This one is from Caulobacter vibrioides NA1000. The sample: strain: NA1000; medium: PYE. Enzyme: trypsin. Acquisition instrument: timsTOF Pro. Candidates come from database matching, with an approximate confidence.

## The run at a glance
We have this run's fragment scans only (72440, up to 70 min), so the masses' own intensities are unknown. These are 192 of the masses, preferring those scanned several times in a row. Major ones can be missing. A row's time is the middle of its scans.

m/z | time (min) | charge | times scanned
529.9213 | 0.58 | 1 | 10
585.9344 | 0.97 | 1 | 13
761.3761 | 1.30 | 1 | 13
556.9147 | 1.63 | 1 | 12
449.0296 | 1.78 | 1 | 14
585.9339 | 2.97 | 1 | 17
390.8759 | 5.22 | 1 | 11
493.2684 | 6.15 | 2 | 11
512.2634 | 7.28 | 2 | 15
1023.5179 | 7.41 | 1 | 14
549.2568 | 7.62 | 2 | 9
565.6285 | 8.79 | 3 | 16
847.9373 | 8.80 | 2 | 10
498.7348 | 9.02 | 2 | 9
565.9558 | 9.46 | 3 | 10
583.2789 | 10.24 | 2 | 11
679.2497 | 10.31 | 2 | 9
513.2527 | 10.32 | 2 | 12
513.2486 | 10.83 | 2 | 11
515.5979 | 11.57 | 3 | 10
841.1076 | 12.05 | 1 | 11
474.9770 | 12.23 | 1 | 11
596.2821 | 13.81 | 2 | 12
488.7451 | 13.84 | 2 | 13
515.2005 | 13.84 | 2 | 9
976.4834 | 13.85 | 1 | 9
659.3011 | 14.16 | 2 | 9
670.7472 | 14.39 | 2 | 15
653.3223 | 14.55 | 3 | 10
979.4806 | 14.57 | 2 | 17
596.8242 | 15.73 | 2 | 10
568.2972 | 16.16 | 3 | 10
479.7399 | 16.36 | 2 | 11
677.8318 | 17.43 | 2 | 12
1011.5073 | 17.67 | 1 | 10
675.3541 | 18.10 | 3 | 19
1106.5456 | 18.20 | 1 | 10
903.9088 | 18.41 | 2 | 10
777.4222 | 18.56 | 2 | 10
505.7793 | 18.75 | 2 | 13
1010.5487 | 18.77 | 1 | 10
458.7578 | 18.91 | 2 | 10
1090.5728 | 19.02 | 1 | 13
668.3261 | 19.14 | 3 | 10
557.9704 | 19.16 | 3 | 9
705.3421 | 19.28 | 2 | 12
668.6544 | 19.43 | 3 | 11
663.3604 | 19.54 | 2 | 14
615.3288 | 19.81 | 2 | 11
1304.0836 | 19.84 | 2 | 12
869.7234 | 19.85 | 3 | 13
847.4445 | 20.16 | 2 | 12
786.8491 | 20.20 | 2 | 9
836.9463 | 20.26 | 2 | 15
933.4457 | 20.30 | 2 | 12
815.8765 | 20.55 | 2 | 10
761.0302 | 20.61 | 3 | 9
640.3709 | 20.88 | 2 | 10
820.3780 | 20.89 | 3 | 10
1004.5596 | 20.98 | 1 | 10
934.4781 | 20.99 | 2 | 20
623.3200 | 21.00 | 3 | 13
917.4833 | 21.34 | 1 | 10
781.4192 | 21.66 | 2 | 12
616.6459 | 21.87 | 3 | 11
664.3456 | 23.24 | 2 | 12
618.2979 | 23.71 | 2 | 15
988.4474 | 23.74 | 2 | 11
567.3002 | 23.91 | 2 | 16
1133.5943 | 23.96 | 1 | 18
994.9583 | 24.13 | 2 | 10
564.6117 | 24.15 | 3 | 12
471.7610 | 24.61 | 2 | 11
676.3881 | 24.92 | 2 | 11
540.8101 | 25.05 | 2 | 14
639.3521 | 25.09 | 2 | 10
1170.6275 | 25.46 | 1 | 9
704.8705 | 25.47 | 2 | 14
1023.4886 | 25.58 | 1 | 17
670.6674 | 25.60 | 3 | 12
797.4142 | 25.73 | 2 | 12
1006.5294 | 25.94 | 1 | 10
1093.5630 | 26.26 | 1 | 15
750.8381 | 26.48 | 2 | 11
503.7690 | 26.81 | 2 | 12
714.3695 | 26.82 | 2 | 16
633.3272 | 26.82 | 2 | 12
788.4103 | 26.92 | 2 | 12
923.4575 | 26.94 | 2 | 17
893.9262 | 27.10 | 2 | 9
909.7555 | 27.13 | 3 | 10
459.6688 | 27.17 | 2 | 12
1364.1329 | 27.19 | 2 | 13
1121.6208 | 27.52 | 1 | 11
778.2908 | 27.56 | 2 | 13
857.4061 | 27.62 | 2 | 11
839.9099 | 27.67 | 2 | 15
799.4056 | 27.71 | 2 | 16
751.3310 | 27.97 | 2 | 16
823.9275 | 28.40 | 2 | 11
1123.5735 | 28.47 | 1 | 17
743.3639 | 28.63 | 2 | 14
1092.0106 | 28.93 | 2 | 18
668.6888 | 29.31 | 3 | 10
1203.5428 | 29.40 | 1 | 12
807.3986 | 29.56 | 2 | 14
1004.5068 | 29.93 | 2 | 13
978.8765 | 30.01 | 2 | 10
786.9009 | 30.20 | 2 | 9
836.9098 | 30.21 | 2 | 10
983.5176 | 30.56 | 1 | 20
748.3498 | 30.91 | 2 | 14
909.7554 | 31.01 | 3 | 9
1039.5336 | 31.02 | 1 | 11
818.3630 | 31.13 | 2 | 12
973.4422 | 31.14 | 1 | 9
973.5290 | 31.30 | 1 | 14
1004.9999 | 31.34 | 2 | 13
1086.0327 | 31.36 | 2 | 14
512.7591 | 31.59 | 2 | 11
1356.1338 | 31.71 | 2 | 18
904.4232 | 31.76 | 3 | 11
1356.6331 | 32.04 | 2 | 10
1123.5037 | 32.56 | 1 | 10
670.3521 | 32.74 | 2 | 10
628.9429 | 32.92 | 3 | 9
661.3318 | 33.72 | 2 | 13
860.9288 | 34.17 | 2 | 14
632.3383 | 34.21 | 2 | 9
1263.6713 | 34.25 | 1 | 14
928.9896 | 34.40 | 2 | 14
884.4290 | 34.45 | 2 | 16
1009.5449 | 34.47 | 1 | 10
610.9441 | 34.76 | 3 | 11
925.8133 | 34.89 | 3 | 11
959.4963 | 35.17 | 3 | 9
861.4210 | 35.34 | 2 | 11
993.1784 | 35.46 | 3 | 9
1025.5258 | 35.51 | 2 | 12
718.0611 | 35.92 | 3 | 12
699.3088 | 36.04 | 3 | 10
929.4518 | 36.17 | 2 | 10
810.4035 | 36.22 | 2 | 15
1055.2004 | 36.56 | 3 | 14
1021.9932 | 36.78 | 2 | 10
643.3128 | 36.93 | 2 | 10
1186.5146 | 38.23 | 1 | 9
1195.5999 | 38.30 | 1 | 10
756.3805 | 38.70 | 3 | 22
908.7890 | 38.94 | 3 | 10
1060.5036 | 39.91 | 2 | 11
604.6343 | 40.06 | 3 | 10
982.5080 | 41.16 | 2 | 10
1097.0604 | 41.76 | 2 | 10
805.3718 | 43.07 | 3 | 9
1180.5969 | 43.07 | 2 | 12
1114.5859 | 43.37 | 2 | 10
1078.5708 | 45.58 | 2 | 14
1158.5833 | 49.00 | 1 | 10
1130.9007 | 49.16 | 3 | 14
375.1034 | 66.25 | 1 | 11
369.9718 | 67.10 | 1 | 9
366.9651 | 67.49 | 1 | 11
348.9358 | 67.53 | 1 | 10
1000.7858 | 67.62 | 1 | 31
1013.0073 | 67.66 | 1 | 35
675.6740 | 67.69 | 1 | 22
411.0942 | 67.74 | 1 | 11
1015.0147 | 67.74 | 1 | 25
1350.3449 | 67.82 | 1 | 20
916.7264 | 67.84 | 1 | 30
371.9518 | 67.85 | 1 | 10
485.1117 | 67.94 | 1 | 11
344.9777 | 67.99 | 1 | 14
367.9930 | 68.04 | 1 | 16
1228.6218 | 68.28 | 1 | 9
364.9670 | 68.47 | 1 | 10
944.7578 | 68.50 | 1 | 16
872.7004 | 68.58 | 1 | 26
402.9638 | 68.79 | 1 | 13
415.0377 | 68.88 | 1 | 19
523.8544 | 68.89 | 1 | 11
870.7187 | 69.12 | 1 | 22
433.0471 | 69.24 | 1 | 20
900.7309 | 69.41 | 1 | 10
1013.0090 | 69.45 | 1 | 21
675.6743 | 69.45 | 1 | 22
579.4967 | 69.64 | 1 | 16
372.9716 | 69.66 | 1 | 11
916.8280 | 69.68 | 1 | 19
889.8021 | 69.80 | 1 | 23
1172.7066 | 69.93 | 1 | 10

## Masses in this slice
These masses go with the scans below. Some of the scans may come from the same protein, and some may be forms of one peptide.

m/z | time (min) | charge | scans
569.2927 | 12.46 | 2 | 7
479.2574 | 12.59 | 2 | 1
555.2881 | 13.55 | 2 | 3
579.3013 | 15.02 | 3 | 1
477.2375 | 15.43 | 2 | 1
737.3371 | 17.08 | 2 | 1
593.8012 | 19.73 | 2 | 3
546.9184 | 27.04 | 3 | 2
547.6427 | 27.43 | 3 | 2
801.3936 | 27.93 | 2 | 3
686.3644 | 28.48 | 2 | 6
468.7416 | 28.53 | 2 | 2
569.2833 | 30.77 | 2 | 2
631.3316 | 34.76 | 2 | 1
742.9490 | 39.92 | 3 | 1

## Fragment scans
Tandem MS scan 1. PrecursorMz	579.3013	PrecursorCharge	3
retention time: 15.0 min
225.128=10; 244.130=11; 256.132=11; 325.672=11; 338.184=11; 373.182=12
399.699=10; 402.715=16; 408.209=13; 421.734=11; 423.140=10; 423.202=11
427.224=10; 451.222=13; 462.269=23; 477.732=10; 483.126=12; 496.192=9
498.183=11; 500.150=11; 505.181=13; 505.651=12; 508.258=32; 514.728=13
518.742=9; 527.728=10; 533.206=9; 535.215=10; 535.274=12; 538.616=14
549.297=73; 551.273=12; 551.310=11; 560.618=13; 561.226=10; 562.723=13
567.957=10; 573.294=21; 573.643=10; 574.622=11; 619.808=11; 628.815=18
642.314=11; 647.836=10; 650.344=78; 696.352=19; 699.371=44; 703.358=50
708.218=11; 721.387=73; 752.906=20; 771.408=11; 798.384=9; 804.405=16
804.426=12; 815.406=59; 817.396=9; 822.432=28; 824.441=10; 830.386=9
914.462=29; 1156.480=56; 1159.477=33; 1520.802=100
Fragment annotation:
  325.67 y6^2
  373.18 internal RTD
  402.72 y8-H2O^2
  408.21 b7^2
  462.27 y4
  508.26 b9^2
  535.27 b10-NH3^2
  549.30 y5
  573.29 precursor-H2O^3
  628.82 b12-H2O^2
  650.34 y6
  721.39 y7
  798.38 b7-NH3
  804.43 y8-H2O
  815.41 b7
  822.43 y8
  914.46 b8
  1520.80 y14
Proposed peptide: SQINRTDVTATSSTVR (probable)
Source protein: Long-chain fatty acid transport protein (CCNA_02179, A0A0H3CA13)

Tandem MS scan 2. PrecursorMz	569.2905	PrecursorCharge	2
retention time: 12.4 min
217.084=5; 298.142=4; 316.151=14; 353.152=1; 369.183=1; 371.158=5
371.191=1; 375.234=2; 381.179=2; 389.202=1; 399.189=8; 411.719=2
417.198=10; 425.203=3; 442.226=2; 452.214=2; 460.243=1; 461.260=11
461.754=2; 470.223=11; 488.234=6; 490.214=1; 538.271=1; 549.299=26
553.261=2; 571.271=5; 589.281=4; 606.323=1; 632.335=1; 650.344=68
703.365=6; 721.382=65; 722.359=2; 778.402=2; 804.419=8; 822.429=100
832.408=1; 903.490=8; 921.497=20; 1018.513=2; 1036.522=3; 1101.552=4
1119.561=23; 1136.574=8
Relative to scan 1, this peptide measures about 598.32 Da lighter. The peaks in common include that scan's y5, y6, y7 and y8. Shifted by that mass: that scan's b7 to 217.08 (b2 here), b8 to 316.15 (b3 here).
Fragment annotation:
  217.08 b2
  298.14 b3-H2O
  316.15 b3
  375.23 y3
  389.20 a4
  399.19 b4-H2O
  411.72 y8^2
  417.20 b4
  460.24 a5
  470.22 b5-H2O
  488.23 b5
  549.30 y5
  571.27 b6-H2O
  589.28 b6
  632.34 y6-H2O
  650.34 y6
  703.37 y7-H2O
  721.38 y7
  804.42 y8-H2O
  822.43 y8
  903.49 y9-H2O
  921.50 y9
  1018.51 y10-H2O
  1036.52 y10
Proposed peptide: TDVTATSSTVR (secure)
Source protein: Long-chain fatty acid transport protein (CCNA_02179, A0A0H3CA13)

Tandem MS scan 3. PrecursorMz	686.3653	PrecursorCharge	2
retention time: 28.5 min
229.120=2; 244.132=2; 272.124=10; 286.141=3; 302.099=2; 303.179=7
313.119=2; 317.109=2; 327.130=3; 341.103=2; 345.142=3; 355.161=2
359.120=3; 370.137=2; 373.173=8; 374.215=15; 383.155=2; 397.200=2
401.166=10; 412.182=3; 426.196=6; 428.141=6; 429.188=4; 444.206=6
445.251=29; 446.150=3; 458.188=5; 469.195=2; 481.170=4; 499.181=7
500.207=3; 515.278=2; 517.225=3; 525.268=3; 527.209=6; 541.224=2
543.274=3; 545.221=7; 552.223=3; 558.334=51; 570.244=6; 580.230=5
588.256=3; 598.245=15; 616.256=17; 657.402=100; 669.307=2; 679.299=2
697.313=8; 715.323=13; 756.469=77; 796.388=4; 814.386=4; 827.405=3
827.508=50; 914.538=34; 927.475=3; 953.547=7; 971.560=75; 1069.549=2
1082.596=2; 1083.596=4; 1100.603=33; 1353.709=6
Fragment annotation:
  229.12 internal VE
  244.13 a3
  272.12 b3
  286.14 internal VEG
  303.18 y3
  345.14 internal EGSA
  373.17 a4
  374.22 y4
  383.16 b4-H2O
  401.17 b4
  445.25 y5
  458.19 b5
  517.23 a6
  527.21 b6-H2O
  545.22 b6
  558.33 y6
  598.25 b7-H2O
  616.26 b7
  657.40 y7
  697.31 b8-H2O
  715.32 b8
  756.47 y8
  796.39 b9-H2O
  814.39 b9
  827.51 y9
  914.54 y10
  927.48 b10
  953.55 y11-H2O
  971.56 y11
  1069.55 b12
  1082.60 y12-H2O
  1100.60 y12
Proposed peptide: GDVEGSAVVLAAGAR (secure)
Source protein: Long-chain fatty acid transport protein (CCNA_02179, A0A0H3CA13)

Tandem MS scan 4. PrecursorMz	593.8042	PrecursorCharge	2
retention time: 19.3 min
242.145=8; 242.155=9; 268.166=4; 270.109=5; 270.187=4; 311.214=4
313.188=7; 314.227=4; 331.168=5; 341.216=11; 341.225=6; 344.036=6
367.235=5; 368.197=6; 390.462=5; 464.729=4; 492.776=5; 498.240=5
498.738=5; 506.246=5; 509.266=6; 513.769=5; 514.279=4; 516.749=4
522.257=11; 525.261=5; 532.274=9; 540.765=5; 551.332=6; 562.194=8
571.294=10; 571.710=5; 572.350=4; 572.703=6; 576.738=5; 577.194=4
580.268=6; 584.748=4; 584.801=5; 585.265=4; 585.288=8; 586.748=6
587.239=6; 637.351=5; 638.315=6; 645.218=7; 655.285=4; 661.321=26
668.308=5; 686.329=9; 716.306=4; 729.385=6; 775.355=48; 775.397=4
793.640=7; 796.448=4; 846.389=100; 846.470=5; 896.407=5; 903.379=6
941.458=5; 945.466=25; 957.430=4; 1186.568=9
Fragment annotation:
  242.15 b3
  331.17 y5^2
  341.22 b4
  464.73 y8-NH3^2
  509.27 b6-NH3
  532.27 y4
  584.80 precursor-H2O^2
  585.29 precursor-NH3^2
  638.32 b7-NH3
  661.32 y5
  775.36 y6
  846.39 y7
  896.41 b9-NH3
  945.47 y8
Proposed peptide: AGLVANEEQ(deam)VR (probable)
Source protein: Type I secretion outer membrane protein rsaFb (rsaFb, A0A0H3C7S5)

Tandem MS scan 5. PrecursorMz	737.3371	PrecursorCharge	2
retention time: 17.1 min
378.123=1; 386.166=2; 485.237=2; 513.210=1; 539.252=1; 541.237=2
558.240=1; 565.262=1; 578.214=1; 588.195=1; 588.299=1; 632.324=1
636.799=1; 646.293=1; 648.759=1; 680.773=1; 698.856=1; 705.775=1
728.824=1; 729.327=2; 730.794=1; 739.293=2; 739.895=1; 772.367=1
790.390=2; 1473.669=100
Fragment annotation:
  728.82 precursor-NH3^2
  729.33 precursor-NH3^2 13C
  1473.67 precursor
Proposed peptide: RSGVGSQFDDYSR (uncertain)
Source protein: Type I secretion outer membrane protein rsaFb (rsaFb, A0A0H3C7S5), if the peptide is right

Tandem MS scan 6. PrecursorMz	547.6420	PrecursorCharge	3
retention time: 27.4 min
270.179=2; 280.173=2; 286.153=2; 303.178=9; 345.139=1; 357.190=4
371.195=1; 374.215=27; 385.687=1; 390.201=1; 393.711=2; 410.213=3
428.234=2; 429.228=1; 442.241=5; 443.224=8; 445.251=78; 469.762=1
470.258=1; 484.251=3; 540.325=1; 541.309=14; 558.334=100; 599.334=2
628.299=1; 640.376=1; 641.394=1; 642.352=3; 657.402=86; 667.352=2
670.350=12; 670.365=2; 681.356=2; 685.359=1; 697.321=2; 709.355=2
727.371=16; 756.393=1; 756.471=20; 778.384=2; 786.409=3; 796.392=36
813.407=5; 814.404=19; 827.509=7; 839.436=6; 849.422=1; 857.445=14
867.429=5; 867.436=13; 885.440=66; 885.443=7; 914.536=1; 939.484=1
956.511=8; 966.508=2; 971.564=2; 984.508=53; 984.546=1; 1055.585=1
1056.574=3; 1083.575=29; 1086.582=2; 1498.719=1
Compared with scan 3, the neutral mass is about 269.19 Da heavier. The peaks in common include scan 3's y4, y5, y6, y7, y8, y9, y10 and y11. Shifted by that mass: scan 3's b3 to 541.31 (b5 here), b4 to 670.35 (b6 here), b5 to 727.37 (b7 here), b6 to 814.40 (b8 here), b7 to 885.44 (b9 here).
Fragment annotation:
  270.18 internal AVV
  286.15 y3-NH3
  303.18 y3
  345.14 internal EGSA
  357.19 y4-NH3
  374.22 y4
  442.24 b4
  443.22 b9^2
  445.25 y5
  484.25 b10-NH3^2
  541.31 b5
  558.33 y6
  640.38 y7-NH3
  642.35 a6
  657.40 y7
  670.35 b6
  709.36 b7-H2O
  727.37 b7
  756.47 y8
  786.41 a8
  796.39 b8-H2O
  814.40 b8
  827.51 y9
  857.45 a9
  867.43 b9-H2O
  885.44 b9
  914.54 y10
  956.51 a10
  966.51 b10-H2O
  971.56 y11
  984.51 b10
  1055.59 a11
  1083.58 b11
Proposed peptide: LRGDVEGSAVVLAAGAR (secure)
Source protein: Long-chain fatty acid transport protein (CCNA_02179, A0A0H3CA13)

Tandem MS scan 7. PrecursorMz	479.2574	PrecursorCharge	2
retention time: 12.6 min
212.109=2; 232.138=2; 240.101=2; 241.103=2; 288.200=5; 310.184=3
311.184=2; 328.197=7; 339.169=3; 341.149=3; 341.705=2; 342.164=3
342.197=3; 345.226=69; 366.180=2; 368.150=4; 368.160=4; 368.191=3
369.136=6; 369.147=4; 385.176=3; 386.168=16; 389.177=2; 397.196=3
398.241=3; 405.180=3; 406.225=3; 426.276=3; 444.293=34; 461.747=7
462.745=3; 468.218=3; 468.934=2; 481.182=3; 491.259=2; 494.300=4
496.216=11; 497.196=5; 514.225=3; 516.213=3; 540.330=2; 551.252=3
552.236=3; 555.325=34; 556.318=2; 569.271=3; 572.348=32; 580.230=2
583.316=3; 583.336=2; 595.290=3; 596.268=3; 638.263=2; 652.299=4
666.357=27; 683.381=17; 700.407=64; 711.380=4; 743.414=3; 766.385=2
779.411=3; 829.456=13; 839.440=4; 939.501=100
Fragment annotation:
  240.10 b2-H2O
  288.20 y2
  328.20 y3-NH3
  342.20 y6-NH3^2
  345.23 y3
  368.16 b3-H2O
  369.14 b3-NH3
  386.17 b3
  398.24 internal QVGL
  406.23 y7-H2O^2
  444.29 y4
  496.22 b4-H2O
  497.20 b4-NH3
  514.23 b4
  555.33 y5-NH3
  572.35 y5
  595.29 b5-H2O
  596.27 b5-NH3
  652.30 b6-H2O
  683.38 y6-NH3
  700.41 y6
  766.39 b7-NH3
  829.46 y7
Proposed peptide: QEQQVGLR (secure)
Source protein: Type I secretion outer membrane protein rsaFb (rsaFb, A0A0H3C7S5)

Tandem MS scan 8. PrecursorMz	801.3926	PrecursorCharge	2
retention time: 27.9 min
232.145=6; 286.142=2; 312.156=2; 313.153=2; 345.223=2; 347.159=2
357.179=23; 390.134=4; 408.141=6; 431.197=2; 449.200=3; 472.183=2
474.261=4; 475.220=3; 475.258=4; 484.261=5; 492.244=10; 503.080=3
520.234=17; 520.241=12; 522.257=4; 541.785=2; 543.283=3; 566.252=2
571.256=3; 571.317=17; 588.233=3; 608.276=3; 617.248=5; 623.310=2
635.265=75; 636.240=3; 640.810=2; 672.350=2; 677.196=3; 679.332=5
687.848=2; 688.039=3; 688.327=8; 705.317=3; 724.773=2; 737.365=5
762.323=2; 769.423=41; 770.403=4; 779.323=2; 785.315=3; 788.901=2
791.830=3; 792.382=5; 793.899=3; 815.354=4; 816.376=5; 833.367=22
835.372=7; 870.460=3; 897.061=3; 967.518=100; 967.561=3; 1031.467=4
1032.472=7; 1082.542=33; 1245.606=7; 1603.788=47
Fragment annotation:
  232.15 y2
  286.14 internal GVQ(deam)
  345.22 y3
  357.18 b4
  408.14 internal Q(deam)YD
  449.20 internal GVQ(deam)Y
  474.26 y4
  475.26 y9-H2O^2
  484.26 y9^2
  492.24 a5
  520.24 b5
  541.79 y10^2
  571.32 y5
  617.25 b6-H2O
  623.31 y11^2
  635.27 b6
  737.37 y13^2
  769.42 y7
  792.38 precursor-H2O^2
  815.35 b8-H2O
  833.37 b8
  870.46 y8
  967.52 y9
  1031.47 b10
  1082.54 y10
  1245.61 y11
Proposed peptide: AGVQ(deam)YDPTPTPEIGR (secure)
Source protein: Long-chain fatty acid transport protein (CCNA_02179, A0A0H3CA13)

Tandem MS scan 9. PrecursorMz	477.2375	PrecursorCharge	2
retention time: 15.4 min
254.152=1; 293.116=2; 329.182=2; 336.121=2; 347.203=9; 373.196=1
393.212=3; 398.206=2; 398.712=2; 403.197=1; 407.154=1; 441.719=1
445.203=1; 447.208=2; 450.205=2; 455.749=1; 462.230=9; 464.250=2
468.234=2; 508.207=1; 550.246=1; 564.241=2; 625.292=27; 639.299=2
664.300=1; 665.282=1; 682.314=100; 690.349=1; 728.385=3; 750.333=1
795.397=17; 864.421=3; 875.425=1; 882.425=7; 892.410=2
Fragment annotation:
  254.15 b3-H2O
  329.18 b4
  336.12 internal GYD
  347.20 y3
  398.21 y7^2
  407.15 internal GYDA
  441.72 y8^2
  445.20 y4-NH3
  462.23 y4
  468.23 precursor-H2O^2
  625.29 y5
  664.30 y6-H2O
  665.28 y6-NH3
  682.31 y6
  795.40 y7
  864.42 y8-H2O
  882.43 y8
Proposed peptide: ASLGYDATR (secure)
Source protein: Type I secretion outer membrane protein rsaFb (rsaFb, A0A0H3C7S5)

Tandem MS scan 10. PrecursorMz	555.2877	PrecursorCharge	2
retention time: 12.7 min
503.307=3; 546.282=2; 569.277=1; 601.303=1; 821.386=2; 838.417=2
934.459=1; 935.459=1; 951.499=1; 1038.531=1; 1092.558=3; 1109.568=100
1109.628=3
Against scan 9, this peptide measures about 156.10 Da heavier. Moved by the same mass: scan 9's y3 to 503.31 (y4 here), y6 to 838.42 (y7 here), y7 to 951.50 (y8 here), y8 to 1038.53 (y9 here).
Fragment annotation:
  503.31 y4
  546.28 precursor-H2O^2
  601.30 y5-NH3
  821.39 y7-NH3
  838.42 y7
  935.46 b9
  951.50 y8
  1038.53 y9
  1109.57 precursor
Proposed peptide: ASLGYDATRR (probable)
Source protein: Type I secretion outer membrane protein rsaFb (rsaFb, A0A0H3C7S5)

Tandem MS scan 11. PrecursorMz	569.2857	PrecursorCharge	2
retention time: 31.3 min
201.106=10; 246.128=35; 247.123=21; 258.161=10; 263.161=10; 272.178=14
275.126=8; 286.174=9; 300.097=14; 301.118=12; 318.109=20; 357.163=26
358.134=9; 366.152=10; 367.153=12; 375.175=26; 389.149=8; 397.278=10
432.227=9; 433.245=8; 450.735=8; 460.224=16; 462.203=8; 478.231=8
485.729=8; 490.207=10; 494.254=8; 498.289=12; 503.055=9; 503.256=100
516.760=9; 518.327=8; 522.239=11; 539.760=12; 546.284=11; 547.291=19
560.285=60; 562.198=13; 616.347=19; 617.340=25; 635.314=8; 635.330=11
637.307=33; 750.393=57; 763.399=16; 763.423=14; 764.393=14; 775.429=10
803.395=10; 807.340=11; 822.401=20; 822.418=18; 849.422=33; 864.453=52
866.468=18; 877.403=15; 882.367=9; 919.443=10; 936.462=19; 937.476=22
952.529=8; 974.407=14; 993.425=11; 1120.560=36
Fragment annotation:
  246.13 a2
  357.16 b3-H2O
  375.18 b3
  432.23 y4
  433.25 internal TFIA
  503.26 y5
  522.24 b4
  560.29 precursor-H2O^2
  616.35 y6
  635.33 b5
  763.40 y7
  864.45 y8
Proposed peptide: C(cam)LTFIAAEGR (secure)
Source protein: Esterase lipase family protein (CCNA_03555, A0A0H3CDN8)

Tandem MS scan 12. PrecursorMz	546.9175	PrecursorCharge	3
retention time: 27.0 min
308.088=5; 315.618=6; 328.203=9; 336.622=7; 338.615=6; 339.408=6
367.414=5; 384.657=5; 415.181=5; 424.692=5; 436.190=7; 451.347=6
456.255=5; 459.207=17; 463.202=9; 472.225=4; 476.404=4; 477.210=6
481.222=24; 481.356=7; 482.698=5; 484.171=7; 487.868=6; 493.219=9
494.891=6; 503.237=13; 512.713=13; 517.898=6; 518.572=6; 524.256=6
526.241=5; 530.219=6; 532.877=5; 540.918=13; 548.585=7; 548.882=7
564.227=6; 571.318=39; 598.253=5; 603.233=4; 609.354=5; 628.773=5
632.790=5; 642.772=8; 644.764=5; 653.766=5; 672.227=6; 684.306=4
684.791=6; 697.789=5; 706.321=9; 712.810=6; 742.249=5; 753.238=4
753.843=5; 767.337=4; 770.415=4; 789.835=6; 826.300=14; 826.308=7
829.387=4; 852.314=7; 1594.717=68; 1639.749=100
Fragment annotation:
  328.20 y3-NH3
  456.26 y4-H2O
  540.92 precursor-H2O^3
  571.32 y5
  672.23 b6
  697.79 y12-NH3^2
  706.32 y12^2
  852.31 b8-H2O
Proposed peptide: AGVQYDPTPTPEIGR with a calcium ion in place of two protons (+37.947 Da); the site is not settled (uncertain)
Source protein: Long-chain fatty acid transport protein (CCNA_02179, A0A0H3CA13), if the peptide is right

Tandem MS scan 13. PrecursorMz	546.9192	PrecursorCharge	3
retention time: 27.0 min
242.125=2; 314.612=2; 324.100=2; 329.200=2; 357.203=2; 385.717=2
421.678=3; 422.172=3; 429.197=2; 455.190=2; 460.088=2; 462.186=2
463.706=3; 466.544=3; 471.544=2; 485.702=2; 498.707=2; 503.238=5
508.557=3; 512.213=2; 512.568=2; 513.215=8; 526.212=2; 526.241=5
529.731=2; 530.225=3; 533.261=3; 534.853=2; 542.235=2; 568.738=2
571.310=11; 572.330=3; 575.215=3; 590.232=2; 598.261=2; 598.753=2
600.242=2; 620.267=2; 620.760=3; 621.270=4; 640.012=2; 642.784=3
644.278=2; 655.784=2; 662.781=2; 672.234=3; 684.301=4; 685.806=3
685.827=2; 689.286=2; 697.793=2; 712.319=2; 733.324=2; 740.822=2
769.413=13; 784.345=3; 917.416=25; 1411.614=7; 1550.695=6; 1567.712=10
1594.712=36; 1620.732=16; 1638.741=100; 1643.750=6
Fragment annotation: no ion series assigned
Proposed peptide: no peptide assigned

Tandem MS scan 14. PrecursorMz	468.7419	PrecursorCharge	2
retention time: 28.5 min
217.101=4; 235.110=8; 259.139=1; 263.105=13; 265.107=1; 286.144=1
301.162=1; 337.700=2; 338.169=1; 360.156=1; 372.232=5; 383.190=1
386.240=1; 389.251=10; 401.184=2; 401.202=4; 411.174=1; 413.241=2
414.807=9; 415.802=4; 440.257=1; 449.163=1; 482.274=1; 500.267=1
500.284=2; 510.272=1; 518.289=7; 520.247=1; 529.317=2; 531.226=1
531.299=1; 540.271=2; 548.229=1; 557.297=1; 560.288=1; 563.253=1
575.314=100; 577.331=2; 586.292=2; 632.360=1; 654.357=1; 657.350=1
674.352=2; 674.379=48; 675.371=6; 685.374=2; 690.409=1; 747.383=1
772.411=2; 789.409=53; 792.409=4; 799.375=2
Fragment annotation:
  235.11 a2
  259.14 y2-NH3
  263.11 b2
  337.70 y6^2
  389.25 y3
  401.18 b4-H2O
  401.20 internal GEIT
  500.28 y4-H2O
  518.29 y4
  548.23 b5
  557.30 y5-H2O
  575.31 y5
  657.35 y6-NH3
  674.38 y6
  789.41 y7
Proposed peptide: FDVGEITR (secure)
Source protein: Type I secretion outer membrane protein rsaFb (rsaFb, A0A0H3C7S5)

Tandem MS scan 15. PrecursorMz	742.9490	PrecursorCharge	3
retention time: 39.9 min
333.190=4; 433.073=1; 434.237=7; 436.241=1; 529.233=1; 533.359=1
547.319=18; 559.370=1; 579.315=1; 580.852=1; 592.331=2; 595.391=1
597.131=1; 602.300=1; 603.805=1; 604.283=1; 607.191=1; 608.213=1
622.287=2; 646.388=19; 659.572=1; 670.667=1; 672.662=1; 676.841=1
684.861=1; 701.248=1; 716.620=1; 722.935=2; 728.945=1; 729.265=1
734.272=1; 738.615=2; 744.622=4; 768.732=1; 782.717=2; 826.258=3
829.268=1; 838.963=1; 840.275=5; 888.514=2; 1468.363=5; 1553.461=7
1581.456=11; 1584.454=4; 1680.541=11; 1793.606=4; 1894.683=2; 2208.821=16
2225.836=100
Fragment annotation: no ion series assigned
Proposed peptide: unassigned

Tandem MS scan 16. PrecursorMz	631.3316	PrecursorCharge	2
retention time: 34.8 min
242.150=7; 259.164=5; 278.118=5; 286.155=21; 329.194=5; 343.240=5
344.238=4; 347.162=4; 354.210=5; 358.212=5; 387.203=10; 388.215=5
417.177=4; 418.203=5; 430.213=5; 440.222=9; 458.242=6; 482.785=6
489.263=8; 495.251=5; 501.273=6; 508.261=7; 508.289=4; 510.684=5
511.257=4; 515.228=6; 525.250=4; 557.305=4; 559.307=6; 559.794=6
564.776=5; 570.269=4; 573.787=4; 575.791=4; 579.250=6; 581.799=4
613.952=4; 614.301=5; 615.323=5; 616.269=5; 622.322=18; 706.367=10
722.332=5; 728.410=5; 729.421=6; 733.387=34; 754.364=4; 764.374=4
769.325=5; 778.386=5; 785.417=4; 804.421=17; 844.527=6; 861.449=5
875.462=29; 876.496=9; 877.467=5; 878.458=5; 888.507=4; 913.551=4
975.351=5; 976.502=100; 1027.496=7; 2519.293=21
Fragment annotation:
  286.16 b2
  387.20 b3
  417.18 internal DFGP
  458.24 b4
  581.80 y11^2
  622.32 precursor-H2O^2
  733.39 y7
  804.42 y8
  875.46 y9
  976.50 y10
Proposed peptide: VWTAAADFGPVK (secure)
Source protein: Small-conductance mechanosensitive channel (mcsS, A0A0H3CDV2)

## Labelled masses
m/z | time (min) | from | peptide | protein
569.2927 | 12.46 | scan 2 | TDVTATSSTVR | Long-chain fatty acid transport protein (A0A0H3CA13)
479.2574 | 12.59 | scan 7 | QEQQVGLR | rsaFb
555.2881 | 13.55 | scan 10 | ASLGYDATRR | rsaFb
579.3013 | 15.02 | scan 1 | SQINRTDVTATSSTVR | Long-chain fatty acid transport protein (A0A0H3CA13)
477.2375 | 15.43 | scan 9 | ASLGYDATR | rsaFb
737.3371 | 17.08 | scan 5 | RSGVGSQFDDYSR (uncertain) | rsaFb, if the peptide is right
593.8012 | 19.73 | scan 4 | AGLVANEEQ(deam)VR | rsaFb
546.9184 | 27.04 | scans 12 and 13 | AGVQYDPTPTPEIGR and a calcium ion in place of two protons (+37.947 Da), position not fixed by the fragments (only a guess) | Long-chain fatty acid transport protein (A0A0H3CA13), if the peptide is right
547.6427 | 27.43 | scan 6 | LRGDVEGSAVVLAAGAR | Long-chain fatty acid transport protein (A0A0H3CA13)
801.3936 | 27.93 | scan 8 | AGVQ(deam)YDPTPTPEIGR | Long-chain fatty acid transport protein (A0A0H3CA13)
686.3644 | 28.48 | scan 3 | GDVEGSAVVLAAGAR | Long-chain fatty acid transport protein (A0A0H3CA13)
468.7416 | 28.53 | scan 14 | FDVGEITR | rsaFb
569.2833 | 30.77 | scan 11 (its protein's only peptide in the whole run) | C(cam)LTFIAAEGR | Esterase lipase family protein (A0A0H3CDN8) (rests on one peptide)
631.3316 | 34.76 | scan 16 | VWTAAADFGPVK | mcsS
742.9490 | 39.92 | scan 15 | no label | -

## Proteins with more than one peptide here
- Scans 1, 2, 3, 6 and 8: 5 peptides of Long-chain fatty acid transport protein (CCNA_02179, A0A0H3CA13). These scans cover residues 345-359 and 397-429 of its 432 residues. Scan 12 may belong here too.
- Scans 4, 7, 9, 10 and 14: 5 peptides of Type I secretion outer membrane protein rsaFb (rsaFb, A0A0H3C7S5). These scans cover residues 177-184, 283-292, 363-373 and 384-391 of its 483 residues. Scan 5 may belong here too.